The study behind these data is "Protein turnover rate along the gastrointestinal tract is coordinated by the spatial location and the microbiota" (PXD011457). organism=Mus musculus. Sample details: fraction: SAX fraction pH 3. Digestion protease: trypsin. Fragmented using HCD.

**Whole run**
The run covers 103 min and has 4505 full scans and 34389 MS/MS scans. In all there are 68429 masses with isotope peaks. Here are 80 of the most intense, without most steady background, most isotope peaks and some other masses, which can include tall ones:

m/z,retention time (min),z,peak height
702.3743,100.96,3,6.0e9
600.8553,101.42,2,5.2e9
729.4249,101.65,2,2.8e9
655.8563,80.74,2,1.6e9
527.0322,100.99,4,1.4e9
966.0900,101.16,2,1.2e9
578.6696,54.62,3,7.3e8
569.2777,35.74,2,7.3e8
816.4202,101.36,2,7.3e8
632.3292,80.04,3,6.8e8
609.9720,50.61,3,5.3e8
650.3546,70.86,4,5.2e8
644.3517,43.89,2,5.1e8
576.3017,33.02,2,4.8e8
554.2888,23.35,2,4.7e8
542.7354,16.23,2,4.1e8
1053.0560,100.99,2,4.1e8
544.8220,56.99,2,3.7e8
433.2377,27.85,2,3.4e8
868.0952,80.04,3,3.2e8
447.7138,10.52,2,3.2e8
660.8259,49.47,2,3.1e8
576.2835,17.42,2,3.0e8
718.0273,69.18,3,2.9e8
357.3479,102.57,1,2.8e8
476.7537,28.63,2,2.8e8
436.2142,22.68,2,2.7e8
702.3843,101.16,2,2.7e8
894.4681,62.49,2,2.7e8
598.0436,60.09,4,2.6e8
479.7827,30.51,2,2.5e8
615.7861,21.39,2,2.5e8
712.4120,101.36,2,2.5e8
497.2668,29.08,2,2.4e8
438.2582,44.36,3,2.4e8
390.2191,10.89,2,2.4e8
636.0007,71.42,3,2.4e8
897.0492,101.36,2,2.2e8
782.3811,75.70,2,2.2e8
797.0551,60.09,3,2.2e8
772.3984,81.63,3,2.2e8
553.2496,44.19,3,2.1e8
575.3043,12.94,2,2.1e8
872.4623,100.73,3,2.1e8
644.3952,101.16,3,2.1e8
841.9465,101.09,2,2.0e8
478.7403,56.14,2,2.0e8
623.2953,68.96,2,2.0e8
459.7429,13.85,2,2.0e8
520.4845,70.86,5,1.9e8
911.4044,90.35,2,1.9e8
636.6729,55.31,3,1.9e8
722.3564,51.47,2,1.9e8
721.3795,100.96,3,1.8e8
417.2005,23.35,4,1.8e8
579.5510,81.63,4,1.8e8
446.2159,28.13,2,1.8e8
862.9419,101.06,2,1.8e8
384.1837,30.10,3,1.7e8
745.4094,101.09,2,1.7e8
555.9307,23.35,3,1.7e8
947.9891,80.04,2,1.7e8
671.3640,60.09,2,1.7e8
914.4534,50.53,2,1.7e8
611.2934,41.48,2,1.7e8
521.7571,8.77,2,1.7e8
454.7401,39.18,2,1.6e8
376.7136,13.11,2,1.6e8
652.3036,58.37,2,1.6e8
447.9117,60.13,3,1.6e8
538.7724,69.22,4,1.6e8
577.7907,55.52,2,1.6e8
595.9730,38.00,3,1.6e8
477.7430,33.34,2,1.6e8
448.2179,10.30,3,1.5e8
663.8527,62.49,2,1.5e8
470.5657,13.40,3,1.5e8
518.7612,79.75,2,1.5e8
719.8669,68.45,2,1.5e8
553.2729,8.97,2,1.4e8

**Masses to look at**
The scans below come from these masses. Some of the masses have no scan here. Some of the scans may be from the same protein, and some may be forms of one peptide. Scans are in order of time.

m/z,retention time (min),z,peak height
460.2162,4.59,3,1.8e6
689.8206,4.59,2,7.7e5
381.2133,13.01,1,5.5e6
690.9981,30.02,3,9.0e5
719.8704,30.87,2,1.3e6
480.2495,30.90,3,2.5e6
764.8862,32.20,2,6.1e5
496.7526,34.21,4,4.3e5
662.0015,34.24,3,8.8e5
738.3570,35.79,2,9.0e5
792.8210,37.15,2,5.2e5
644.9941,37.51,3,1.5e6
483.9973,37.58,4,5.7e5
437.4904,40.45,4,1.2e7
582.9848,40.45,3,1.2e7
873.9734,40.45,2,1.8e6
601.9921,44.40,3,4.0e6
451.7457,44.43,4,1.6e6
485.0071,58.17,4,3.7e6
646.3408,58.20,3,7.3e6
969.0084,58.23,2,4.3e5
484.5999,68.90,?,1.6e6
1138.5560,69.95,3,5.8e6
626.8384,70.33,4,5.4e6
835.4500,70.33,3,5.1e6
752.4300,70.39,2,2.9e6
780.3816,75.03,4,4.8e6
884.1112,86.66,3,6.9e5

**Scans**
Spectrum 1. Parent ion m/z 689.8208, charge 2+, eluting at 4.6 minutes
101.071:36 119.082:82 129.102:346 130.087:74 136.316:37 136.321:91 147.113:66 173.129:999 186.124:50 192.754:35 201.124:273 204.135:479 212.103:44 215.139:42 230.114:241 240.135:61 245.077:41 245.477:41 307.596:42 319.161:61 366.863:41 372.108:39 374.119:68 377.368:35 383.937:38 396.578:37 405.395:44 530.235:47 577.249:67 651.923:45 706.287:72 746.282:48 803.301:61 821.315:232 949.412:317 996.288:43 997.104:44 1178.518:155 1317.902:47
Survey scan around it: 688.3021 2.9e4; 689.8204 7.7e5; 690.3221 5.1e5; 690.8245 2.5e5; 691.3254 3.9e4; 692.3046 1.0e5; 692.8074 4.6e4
Interpretation: SITQKDEEEDGK (high, 99%)
Source protein: Solute carrier family 12 member 2 (Slc12a2, P55012)
Fragment annotation: immonium Q at 101.071; y(1)-H2O at 129.102; y(1)-NH3 at 130.087; y(1) at 147.113; a(2) at 173.129; y(2)-H2O at 186.124; b(2) at 201.124; y(2) at 204.135; int(TQ-H2O) at 212.103; int(IT) at 215.139; int(TQ) at 230.114; int(DE) at 245.077; y(3) at 319.161; int(DEE) at 374.119; y(9)-H2O++ at 530.235; y(5) at 577.249; y(6) at 706.287; y(7)-H2O at 803.301; y(7) at 821.315; y(8) at 949.412; y(10) at 1178.518

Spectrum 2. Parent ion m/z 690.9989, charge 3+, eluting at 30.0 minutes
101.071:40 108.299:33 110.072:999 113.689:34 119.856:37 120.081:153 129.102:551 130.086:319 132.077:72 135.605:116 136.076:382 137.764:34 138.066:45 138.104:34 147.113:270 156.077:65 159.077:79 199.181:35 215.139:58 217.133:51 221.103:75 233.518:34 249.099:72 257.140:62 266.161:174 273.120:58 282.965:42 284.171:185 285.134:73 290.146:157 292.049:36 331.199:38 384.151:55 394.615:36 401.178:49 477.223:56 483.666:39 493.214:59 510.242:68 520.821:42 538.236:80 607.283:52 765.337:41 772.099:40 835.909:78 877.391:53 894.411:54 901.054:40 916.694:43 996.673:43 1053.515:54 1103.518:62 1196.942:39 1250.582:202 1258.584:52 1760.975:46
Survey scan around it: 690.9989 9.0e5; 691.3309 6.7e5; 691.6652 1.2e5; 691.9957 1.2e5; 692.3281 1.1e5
Interpretation: TGNQHFGYLYGRYTEHK (fairly high, 90%)
Source protein: Nuclear protein localization protein 4 homolog (Nploc4, P60670)
Fragment annotation: immonium Q at 101.071; immonium H at 110.072; immonium F at 120.081; y(1)-H2O at 129.102; y(1)-NH3 at 130.086; immonium Y at 136.076; y(1) at 147.113; b(2) at 159.077; int(HF-CO) at 257.140; y(2)-H2O at 266.161; b(3) at 273.120; y(2) at 284.171; int(HF) at 285.134; b(4)-NH3 at 384.151; b(4) at 401.178; a(5) at 510.242; b(5) at 538.236; y(13)++ at 835.909; b(15)++ at 894.411; y(8) at 1053.515

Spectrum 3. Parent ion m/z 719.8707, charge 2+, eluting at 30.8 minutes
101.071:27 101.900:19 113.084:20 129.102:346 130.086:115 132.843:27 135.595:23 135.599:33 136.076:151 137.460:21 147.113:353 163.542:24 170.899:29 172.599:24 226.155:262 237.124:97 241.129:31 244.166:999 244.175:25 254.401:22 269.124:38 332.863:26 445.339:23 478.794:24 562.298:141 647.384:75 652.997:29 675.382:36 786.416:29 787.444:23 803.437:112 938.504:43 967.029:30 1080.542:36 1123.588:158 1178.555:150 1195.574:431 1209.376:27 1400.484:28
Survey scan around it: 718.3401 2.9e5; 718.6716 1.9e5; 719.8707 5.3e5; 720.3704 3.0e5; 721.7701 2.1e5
Interpretation: REYLLQYNDPK (high, 99%)
Source protein: NADH dehydrogenase [ubiquinone] 1 beta subcomplex subunit 4 (Ndufb4, Q9CQC7)
Fragment annotation: immonium Q at 101.071; y(1)-H2O at 129.102; y(1)-NH3 at 130.086; immonium Y at 136.076; y(1) at 147.113; y(2)-H2O at 226.155; y(2) at 244.166; b(2)-NH3 at 269.124; b(4) at 562.298; a(5) at 647.384; b(5) at 675.382; b(6)-NH3 at 786.416; b(6) at 803.437; b(8) at 1080.542; b(9)-NH3 at 1178.555; b(9) at 1195.574

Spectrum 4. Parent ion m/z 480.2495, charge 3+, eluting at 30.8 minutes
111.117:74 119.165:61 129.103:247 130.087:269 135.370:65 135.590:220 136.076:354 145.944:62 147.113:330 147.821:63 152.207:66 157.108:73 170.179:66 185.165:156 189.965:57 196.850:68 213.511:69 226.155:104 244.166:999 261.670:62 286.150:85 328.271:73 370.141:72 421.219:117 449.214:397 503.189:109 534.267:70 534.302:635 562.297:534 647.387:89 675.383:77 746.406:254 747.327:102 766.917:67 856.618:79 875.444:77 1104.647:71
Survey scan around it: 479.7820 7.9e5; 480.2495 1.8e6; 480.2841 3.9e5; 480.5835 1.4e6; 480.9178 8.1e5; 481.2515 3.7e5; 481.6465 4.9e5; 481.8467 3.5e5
Same neutral mass as scan 3, in a different charge state and at about the same time. Recurring here: scan 3's b(4), b(5), y(1) and y(2).
Interpretation: REYLLQYNDPK (high, 99%)
Source protein: NADH dehydrogenase [ubiquinone] 1 beta subcomplex subunit 4 (Ndufb4, Q9CQC7)
Fragment annotation: y(1)-H2O at 129.103; y(1)-NH3 at 130.087; immonium Y at 136.076; y(1) at 147.113; y(2)-H2O at 226.155; y(2) at 244.166; b(2) at 286.150; a(3) at 421.219; b(3) at 449.214; a(4) at 534.302; b(4) at 562.297; a(5) at 647.387; b(5) at 675.383; y(6)-NH3 at 747.327

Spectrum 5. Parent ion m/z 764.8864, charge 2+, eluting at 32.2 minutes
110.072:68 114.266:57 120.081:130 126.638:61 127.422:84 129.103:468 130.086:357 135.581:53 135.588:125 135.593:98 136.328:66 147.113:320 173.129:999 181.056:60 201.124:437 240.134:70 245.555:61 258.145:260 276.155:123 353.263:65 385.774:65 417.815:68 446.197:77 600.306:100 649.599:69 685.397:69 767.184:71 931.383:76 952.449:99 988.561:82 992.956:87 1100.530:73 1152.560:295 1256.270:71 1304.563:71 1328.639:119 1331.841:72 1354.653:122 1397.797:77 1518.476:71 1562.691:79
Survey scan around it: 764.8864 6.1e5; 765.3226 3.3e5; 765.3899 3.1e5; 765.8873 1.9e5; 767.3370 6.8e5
Interpretation: TVEVGRAYFETEK (high, 99%)
Source protein: Eukaryotic peptide chain release factor GTP-binding subunit ERF3A (Gspt1, Q8R050) (or a close relative)
Fragment annotation: immonium F at 120.081; y(1)-H2O at 129.103; y(1)-NH3 at 130.086; y(1) at 147.113; a(2) at 173.129; b(2) at 201.124; y(2)-H2O at 258.145; y(2) at 276.155; y(10)++ at 600.306; y(9) at 1100.530; b(10) at 1152.560; y(11) at 1328.639

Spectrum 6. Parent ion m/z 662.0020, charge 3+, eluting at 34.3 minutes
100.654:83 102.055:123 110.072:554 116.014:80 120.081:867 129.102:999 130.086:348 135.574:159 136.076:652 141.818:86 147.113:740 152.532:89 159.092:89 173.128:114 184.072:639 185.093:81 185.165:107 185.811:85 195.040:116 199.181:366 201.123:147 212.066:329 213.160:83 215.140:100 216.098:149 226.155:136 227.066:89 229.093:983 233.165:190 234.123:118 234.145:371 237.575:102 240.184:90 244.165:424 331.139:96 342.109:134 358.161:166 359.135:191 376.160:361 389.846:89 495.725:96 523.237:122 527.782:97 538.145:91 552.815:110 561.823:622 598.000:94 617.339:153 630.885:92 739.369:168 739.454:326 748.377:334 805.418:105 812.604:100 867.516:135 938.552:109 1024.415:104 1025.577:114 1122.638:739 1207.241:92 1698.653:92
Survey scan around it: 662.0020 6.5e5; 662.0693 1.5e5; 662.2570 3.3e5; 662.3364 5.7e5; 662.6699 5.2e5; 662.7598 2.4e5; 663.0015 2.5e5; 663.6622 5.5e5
Interpretation: NNFLEDEPSAQHRLVSK (high, 99%)
Source protein: Kallikrein-1 (Klk1, P15947)
Fragment annotation: immonium E at 102.055; immonium H at 110.072; immonium F at 120.081; y(1)-H2O at 129.102; y(1)-NH3 at 130.086; y(1) at 147.113; int(PS) at 185.093; int(LV-CO) at 185.165; b(2)-NH3 at 212.066; int(LV) at 213.160; y(4)-NH3++ at 215.140; b(2) at 229.093; y(2) at 234.145; int(LED) at 358.161; b(3)-NH3 at 359.135; b(3) at 376.160; y(10)-H2O++ at 552.815; y(10)++ at 561.823; y(11)-H2O++ at 617.339; y(13)-H2O++ at 739.369; y(6) at 739.454; y(13)++ at 748.377; y(7) at 867.516; y(8) at 938.552; y(9) at 1025.577; y(10) at 1122.638

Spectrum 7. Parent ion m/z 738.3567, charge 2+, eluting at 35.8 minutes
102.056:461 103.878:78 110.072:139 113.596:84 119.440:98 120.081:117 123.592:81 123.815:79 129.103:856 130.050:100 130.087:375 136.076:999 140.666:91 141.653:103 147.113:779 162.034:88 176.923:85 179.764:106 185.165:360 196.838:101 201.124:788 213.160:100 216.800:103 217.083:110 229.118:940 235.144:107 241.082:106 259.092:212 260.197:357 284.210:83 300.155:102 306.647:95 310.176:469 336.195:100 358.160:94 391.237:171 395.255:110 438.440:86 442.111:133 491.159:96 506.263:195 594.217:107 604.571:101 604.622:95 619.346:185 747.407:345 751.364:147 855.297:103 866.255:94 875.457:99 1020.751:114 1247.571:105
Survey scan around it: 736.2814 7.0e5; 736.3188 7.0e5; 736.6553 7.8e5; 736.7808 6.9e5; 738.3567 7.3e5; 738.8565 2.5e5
Interpretation: VEEENQGAIDMIK (high, 99%)
Source protein: Cytospin-B (Specc1, Q5SXY1)
Fragment annotation: immonium E at 102.056; y(1)-H2O at 129.103; y(1)-NH3 at 130.087; y(1) at 147.113; a(2) at 201.124; b(2) at 229.118; y(2) at 260.197; int(AID) at 300.155; b(3) at 358.160; y(3) at 391.237; y(4) at 506.263; y(5) at 619.346; y(7) at 747.407; y(8) at 875.457

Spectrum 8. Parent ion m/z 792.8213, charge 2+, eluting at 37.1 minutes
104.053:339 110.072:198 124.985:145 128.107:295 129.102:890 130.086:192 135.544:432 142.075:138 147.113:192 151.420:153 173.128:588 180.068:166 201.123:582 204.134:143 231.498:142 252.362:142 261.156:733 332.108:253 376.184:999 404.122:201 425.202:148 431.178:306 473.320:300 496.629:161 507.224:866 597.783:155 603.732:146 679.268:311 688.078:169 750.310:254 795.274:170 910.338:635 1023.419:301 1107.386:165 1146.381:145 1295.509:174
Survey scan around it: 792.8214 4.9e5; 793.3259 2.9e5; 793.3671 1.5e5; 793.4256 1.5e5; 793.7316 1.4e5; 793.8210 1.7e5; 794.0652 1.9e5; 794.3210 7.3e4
Interpretation: VTDDMLC[+57.0215]AGDMDGGK (high, 99%)
Source protein: Kallikrein-1 (Klk1, P15947)
Fragment annotation: immonium M at 104.053; y(1)-H2O at 129.102; y(1)-NH3 at 130.086; y(1) at 147.113; a(2) at 173.128; b(2) at 201.123; y(2) at 204.134; y(3) at 261.156; int(TDD) at 332.108; y(4) at 376.184; int(C[+57.0215]AGD) at 404.122; b(4) at 431.178; y(5) at 507.224; y(7) at 679.268; y(8) at 750.310; y(9) at 910.338; y(10) at 1023.419

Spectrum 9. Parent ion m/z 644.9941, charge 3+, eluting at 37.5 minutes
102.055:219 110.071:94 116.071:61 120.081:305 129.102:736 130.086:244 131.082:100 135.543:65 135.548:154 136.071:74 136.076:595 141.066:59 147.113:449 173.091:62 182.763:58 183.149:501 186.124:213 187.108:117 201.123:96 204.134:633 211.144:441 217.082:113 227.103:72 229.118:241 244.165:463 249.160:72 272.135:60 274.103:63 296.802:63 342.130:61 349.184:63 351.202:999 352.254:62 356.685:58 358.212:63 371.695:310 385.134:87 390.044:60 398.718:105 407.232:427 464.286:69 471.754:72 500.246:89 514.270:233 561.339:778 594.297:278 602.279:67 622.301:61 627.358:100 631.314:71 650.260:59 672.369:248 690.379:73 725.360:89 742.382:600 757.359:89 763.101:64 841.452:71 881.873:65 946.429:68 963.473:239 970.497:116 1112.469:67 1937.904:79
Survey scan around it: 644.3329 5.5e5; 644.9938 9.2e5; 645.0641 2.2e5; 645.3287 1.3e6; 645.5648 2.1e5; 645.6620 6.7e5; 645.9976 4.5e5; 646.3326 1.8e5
Interpretation: NKRDLDVEGTDEPIFGK (high, 99%)
Source protein: Exosome RNA helicase MTR4 (Mtrex, Q9CZU3)
Fragment annotation: immonium E at 102.055; immonium F at 120.081; y(1)-H2O at 129.102; y(1)-NH3 at 130.086; y(1) at 147.113; int(PI-CO) at 183.149; y(2)-H2O at 186.124; y(2)-NH3 at 187.108; int(DL-CO) at 201.123; y(2) at 204.134; int(PI) at 211.144; int(TD) at 217.082; int(EP) at 227.103; int(DL) at 229.118; int(RD) at 272.135; int(GTD) at 274.103; int(DEP) at 342.130; y(3) at 351.202; int(PIF) at 358.212; b(6)++ at 371.695; y(4) at 464.286; int(RDLD) at 500.246; b(4) at 514.270; y(5) at 561.339; b(11)++ at 622.301; b(5) at 627.358; y(6)-H2O at 672.369; y(6) at 690.379; b(6)-NH3 at 725.360; b(6) at 742.382; b(7) at 841.452; y(9) at 963.473; b(8) at 970.497

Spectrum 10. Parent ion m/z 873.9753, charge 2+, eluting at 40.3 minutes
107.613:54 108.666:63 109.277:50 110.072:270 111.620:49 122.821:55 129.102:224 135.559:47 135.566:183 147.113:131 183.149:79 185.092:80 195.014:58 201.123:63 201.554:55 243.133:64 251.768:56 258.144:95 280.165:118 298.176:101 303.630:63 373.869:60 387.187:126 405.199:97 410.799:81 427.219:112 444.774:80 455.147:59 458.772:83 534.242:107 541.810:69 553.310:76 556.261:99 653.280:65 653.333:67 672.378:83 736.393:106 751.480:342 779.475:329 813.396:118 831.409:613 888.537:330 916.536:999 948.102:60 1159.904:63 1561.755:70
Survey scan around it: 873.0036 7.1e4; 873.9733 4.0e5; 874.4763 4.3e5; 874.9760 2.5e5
Interpretation: PLARDLLHPSLEEEK (high, 99%)
Source protein: Small ribosomal subunit protein eS27-like (Rps27l, Q6ZWY3)
Fragment annotation: immonium H at 110.072; y(1)-H2O at 129.102; y(1) at 147.113; a(2) at 183.149; int(PS) at 185.092; int(SL) at 201.123; int(LE) at 243.133; y(2)-H2O at 258.144; int(PSL-H2O) at 280.165; int(PSL) at 298.176; y(3)-H2O at 387.187; y(3) at 405.199; int(PSLE) at 427.219; b(8)++ at 458.772; y(4) at 534.242; b(10)-H2O++ at 541.810; b(5) at 553.310; int(PSLEE) at 556.261; b(13)++ at 736.393; a(7) at 751.480; b(7) at 779.475; y(7)-H2O at 813.396; y(7) at 831.409; a(8) at 888.537; b(8) at 916.536

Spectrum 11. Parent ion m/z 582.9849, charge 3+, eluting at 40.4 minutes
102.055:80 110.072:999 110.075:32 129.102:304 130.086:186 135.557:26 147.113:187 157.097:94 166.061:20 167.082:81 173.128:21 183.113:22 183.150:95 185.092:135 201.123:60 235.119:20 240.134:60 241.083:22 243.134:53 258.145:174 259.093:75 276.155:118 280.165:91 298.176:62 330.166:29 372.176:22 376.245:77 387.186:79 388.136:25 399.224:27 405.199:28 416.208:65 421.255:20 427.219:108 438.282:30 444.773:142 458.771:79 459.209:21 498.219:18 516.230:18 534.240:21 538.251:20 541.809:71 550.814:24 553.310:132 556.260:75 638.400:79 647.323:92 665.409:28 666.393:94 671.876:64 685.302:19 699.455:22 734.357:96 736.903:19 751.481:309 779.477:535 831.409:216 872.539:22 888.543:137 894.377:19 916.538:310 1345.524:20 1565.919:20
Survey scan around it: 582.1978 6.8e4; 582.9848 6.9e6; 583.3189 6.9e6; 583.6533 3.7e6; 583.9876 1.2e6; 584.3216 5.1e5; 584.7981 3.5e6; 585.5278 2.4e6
The same neutral mass as scan 10, at another charge and at about the same time. Shared peaks include scan 10's b(5), b(7), b(8), b(8)++, y(1), y(3), y(4) and y(7).
Interpretation: PLARDLLHPSLEEEK (high, 99%)
Source protein: Small ribosomal subunit protein eS27-like (Rps27l, Q6ZWY3)
Fragment annotation: immonium E at 102.055; immonium H at 110.072; y(1)-H2O at 129.102; y(1)-NH3 at 130.086; y(1) at 147.113; int(PS-CO) at 157.097; int(PS-H2O) at 167.082; int(SL-CO) at 173.128; int(SL-H2O) at 183.113; a(2) at 183.150; int(PS) at 185.092; int(SL) at 201.123; int(HP) at 235.119; int(EE-H2O) at 241.083; int(LE) at 243.134; y(2)-H2O at 258.145; int(EE) at 259.093; y(2) at 276.155; int(PSL-H2O) at 280.165; int(PSL) at 298.176; int(SLE) at 330.166; int(LEE) at 372.176; y(3)-H2O at 387.186; int(EEE) at 388.136; y(3) at 405.199; y(7)++ at 416.208; b(4)-NH3 at 421.255; int(PSLE) at 427.219; b(4) at 438.282; b(8)++ at 458.771; int(SLEE) at 459.209; y(4)-H2O at 516.230; y(4) at 534.240; b(10)-H2O++ at 541.809; b(10)++ at 550.814; b(5) at 553.310; int(PSLEE) at 556.260; a(6) at 638.400; y(5) at 647.323; b(6) at 666.393; b(12)++ at 671.876; int(PSLEEE) at 685.302; y(6) at 734.357; a(7) at 751.481; b(7) at 779.477; y(7) at 831.409; a(8) at 888.543; b(8) at 916.538

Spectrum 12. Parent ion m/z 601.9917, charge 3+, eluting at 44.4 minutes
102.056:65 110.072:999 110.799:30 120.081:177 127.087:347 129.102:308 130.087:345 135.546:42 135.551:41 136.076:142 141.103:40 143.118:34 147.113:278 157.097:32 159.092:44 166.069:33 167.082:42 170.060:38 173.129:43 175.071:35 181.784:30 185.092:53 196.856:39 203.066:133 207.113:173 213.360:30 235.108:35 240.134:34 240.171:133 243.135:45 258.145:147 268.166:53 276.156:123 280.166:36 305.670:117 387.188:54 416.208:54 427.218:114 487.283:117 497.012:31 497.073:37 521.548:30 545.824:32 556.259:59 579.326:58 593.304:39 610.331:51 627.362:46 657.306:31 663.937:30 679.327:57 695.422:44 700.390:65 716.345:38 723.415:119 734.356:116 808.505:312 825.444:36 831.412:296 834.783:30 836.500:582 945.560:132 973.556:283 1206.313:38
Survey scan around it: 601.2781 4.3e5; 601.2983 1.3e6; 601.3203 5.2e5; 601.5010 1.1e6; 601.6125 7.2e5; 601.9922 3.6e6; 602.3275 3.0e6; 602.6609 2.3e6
Against scan 10, this peptide measures about 57.02 Da heavier. The peaks in common include that scan's y(1) and y(7). Shifted by that mass, divided by the ion's charge: scan 10's b(5) to 610.331, b(7) to 836.500, b(8) to 973.556, b(8)++ to 487.283.
Interpretation: [+57.0215]-PLARDLLHPSLEEEK (fairly high, 90%)
Source protein: Small ribosomal subunit protein eS27-like (Rps27l, Q6ZWY3)
Fragment annotation: immonium E at 102.056; immonium H at 110.072; a(1) at 127.087; y(1)-H2O at 129.102; y(1)-NH3 at 130.087; y(1) at 147.113; int(PS-CO) at 157.097; int(PS-H2O) at 167.082; int(PS) at 185.092; a(2) at 240.171; int(LE) at 243.135; y(2)-H2O at 258.145; b(2) at 268.166; y(2) at 276.156; b(5)++ at 305.670; y(3)-H2O at 387.188; y(7)++ at 416.208; int(PSLE) at 427.218; b(8)++ at 487.283; int(PSLEE) at 556.259; b(10)++ at 579.326; b(5)-NH3 at 593.304; b(5) at 610.331; a(6) at 695.422; b(12)++ at 700.390; y(6)-H2O at 716.345; b(6) at 723.415; y(6) at 734.356; a(7) at 808.505; y(14)++ at 825.444; y(7) at 831.412; b(7) at 836.500; a(8) at 945.560; b(8) at 973.556

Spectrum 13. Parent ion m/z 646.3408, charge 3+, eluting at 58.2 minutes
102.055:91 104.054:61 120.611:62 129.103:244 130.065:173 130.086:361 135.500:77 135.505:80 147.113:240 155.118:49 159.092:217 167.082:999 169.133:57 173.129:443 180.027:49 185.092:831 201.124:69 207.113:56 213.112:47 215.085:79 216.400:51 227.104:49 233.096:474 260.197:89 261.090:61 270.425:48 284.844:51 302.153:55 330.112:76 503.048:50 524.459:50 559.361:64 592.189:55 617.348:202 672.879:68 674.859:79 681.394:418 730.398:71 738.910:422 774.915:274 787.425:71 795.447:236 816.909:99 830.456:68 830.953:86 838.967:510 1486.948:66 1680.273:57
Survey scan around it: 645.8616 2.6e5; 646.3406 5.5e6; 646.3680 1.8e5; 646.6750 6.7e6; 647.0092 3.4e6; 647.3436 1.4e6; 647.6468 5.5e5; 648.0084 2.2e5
Interpretation: EMSIDQARYQRWLIK (high, 99%)
Source protein: Solute carrier family 12 member 2 (Slc12a2, P55012)
Fragment annotation: a(1) at 102.055; immonium M at 104.054; y(1)-H2O at 129.103; y(1)-NH3 at 130.086; y(1) at 147.113; immonium W at 159.092; int(SI-CO) at 173.129; int(SI) at 201.124; a(2) at 233.096; y(2) at 260.197; b(2) at 261.090; b(3)-H2O at 330.112; y(4) at 559.361; y(10)-NH3++ at 672.879; y(10)++ at 681.394; y(11)-NH3++ at 730.398; y(11)++ at 738.910; y(12)++ at 795.447; y(13)-NH3++ at 830.456; y(13)-NH3++ isotope at 830.953; y(13)++ at 838.967

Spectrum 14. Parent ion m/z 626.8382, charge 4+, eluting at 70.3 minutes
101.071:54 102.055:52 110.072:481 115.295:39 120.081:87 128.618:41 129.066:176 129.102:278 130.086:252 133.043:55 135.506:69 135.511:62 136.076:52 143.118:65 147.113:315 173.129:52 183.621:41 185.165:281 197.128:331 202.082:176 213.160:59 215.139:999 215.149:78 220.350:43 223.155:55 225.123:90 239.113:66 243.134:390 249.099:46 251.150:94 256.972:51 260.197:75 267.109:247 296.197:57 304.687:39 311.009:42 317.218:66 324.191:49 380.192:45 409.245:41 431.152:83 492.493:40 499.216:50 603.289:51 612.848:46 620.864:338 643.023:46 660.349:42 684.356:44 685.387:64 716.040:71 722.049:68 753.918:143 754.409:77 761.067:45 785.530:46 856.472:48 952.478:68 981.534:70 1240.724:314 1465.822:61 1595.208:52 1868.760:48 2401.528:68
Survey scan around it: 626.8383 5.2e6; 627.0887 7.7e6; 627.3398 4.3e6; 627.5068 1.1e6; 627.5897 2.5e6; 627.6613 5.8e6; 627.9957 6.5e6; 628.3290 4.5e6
Interpretation: ELVLSNNDLHEPGVRILC[+57.0215]QGLK (fairly high, 90%)
Source protein: Ribonuclease inhibitor (Rnh1, Q91VI7)
Fragment annotation: immonium Q at 101.071; a(1) at 102.055; immonium H at 110.072; y(1)-H2O at 129.102; y(1)-NH3 at 130.086; immonium C(cam) at 133.043; y(1) at 147.113; int(LV-CO) at 185.165; int(SN) at 202.082; int(LV) at 213.160; a(2) at 215.139; int(LH-CO) at 223.155; b(2)-H2O at 225.123; int(HE-CO) at 239.113; b(2) at 243.134; int(HE-H2O) at 249.099; int(LH) at 251.150; y(2) at 260.197; int(HE) at 267.109; y(3) at 317.218; b(3)-H2O at 324.191; int(LHE) at 380.192; int(SNND) at 431.152; y(11)++ at 620.864; y(12)++ at 685.387; y(13)++ at 753.918; y(11) at 1240.724

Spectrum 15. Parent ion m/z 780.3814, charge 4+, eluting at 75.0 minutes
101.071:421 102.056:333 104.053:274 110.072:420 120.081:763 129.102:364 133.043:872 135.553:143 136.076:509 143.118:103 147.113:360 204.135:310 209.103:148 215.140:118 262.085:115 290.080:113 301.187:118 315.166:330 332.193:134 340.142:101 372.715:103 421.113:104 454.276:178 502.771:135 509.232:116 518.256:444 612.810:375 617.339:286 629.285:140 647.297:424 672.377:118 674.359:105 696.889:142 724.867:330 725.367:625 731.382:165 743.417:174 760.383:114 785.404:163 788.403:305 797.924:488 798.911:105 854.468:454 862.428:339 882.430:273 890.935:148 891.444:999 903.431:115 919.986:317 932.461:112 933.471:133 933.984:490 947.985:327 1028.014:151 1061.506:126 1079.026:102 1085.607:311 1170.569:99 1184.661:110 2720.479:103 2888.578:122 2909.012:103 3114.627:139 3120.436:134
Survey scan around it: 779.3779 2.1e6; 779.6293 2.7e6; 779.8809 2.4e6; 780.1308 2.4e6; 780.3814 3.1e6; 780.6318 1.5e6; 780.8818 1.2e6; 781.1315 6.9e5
Interpretation: DPRTVYGGGC[+57.0215]SEMLMAHAVTQLANRTPGK at M+1 (fairly high, 90%)
Source protein: T-complex protein 1 subunit beta (Cct2, P80314)
Fragment annotation: immonium Q at 101.071; immonium E at 102.056; immonium M at 104.053; immonium H at 110.072; y(1)-H2O at 129.102; immonium C(cam) at 133.043; immonium Y at 136.076; y(1) at 147.113; y(2) at 204.135; y(3) at 301.187; int(MAH) at 340.142; int(PRTV) at 454.276; int(PRTVY) at 617.339; y(6) at 672.377; int(PRTVYG) at 674.359; y(13)++ at 696.889; y(7) at 743.417; y(15)++ at 797.924; y(16)++ at 854.468; b(9) at 903.431; y(17)++ at 919.986; y(19)++ at 1028.014; y(10) at 1085.607; y(11) at 1184.661

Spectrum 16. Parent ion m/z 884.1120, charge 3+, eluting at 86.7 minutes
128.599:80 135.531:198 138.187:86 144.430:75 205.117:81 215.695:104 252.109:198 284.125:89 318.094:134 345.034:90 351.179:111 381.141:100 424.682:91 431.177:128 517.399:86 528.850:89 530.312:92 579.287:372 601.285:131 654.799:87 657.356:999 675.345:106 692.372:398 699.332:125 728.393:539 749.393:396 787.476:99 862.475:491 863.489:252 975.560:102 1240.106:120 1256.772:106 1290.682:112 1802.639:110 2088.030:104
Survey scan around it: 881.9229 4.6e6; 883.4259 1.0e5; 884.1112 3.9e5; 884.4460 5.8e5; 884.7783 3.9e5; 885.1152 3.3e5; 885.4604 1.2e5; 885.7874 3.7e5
Interpretation: HNVEVLGILSDDVETDSVAPGENLK (fairly high, 90%)
Source protein: Eukaryotic peptide chain release factor GTP-binding subunit ERF3A (Gspt1, Q8R050)
Fragment annotation: b(2) at 252.109; int(PGE) at 284.125; int(SDD) at 318.094; b(3) at 351.179; int(LSDD) at 431.177; b(5) at 579.287; y(6) at 657.356; b(6)-NH3 at 675.345; b(6) at 692.372; y(7) at 728.393; b(7) at 749.393; b(8) at 862.475; b(9) at 975.560

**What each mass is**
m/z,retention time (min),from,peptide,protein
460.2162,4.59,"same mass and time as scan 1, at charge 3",SITQKDEEEDGK,Slc12a2
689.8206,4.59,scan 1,SITQKDEEEDGK,Slc12a2
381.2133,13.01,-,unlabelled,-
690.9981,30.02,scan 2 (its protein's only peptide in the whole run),TGNQHFGYLYGRYTEHK,Nploc4 (rests on one peptide)
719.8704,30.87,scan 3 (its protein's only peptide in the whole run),REYLLQYNDPK,Ndufb4 (rests on one peptide)
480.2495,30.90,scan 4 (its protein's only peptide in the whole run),REYLLQYNDPK,Ndufb4 (rests on one peptide)
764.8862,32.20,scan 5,TVEVGRAYFETEK,Gspt1 (or a close relative)
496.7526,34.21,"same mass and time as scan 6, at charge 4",NNFLEDEPSAQHRLVSK,Klk1
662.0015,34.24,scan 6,NNFLEDEPSAQHRLVSK,Klk1
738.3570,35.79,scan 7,VEEENQGAIDMIK,Specc1
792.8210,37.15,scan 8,VTDDMLC[+57.0215]AGDMDGGK,Klk1
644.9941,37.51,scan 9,NKRDLDVEGTDEPIFGK,Mtrex
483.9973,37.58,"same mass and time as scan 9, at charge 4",NKRDLDVEGTDEPIFGK,Mtrex
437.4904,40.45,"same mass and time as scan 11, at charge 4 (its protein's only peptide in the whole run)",PLARDLLHPSLEEEK,Rps27l (rests on one peptide)
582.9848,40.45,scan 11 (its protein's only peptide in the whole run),PLARDLLHPSLEEEK,Rps27l (rests on one peptide)
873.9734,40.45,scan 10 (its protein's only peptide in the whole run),PLARDLLHPSLEEEK,Rps27l (rests on one peptide)
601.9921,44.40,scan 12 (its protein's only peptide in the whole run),[+57.0215]-PLARDLLHPSLEEEK,Rps27l (rests on one peptide)
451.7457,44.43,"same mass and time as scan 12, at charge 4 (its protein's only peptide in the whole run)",[+57.0215]-PLARDLLHPSLEEEK,Rps27l (rests on one peptide)
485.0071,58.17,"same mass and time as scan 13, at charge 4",EMSIDQARYQRWLIK,Slc12a2
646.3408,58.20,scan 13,EMSIDQARYQRWLIK,Slc12a2
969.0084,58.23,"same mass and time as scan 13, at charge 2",EMSIDQARYQRWLIK,Slc12a2
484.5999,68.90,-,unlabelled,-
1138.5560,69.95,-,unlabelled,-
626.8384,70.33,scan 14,ELVLSNNDLHEPGVRILC[+57.0215]QGLK,Rnh1
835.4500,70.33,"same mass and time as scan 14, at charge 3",ELVLSNNDLHEPGVRILC[+57.0215]QGLK,Rnh1
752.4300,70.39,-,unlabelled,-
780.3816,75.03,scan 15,DPRTVYGGGC[+57.0215]SEMLMAHAVTQLANRTPGK at M+1,Cct2
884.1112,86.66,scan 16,HNVEVLGILSDDVETDSVAPGENLK,Gspt1

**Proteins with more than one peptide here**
- Scans 1 and 13: 2 peptides of Solute carrier family 12 member 2 (Slc12a2, P55012). These scans cover residues 827-841 and 965-976 of its 1205 residues.
- Scans 5 and 16: 2 peptides of Eukaryotic peptide chain release factor GTP-binding subunit ERF3A (Gspt1, Q8R050). These scans cover residues 276-288 and 476-500 of its 636 residues. 1 of the peptides could also come from a close relative.
- Scans 6 and 8: 2 peptides of Kallikrein-1 (Klk1, P15947). These scans cover residues 78-94 and 192-206 of its 261 residues.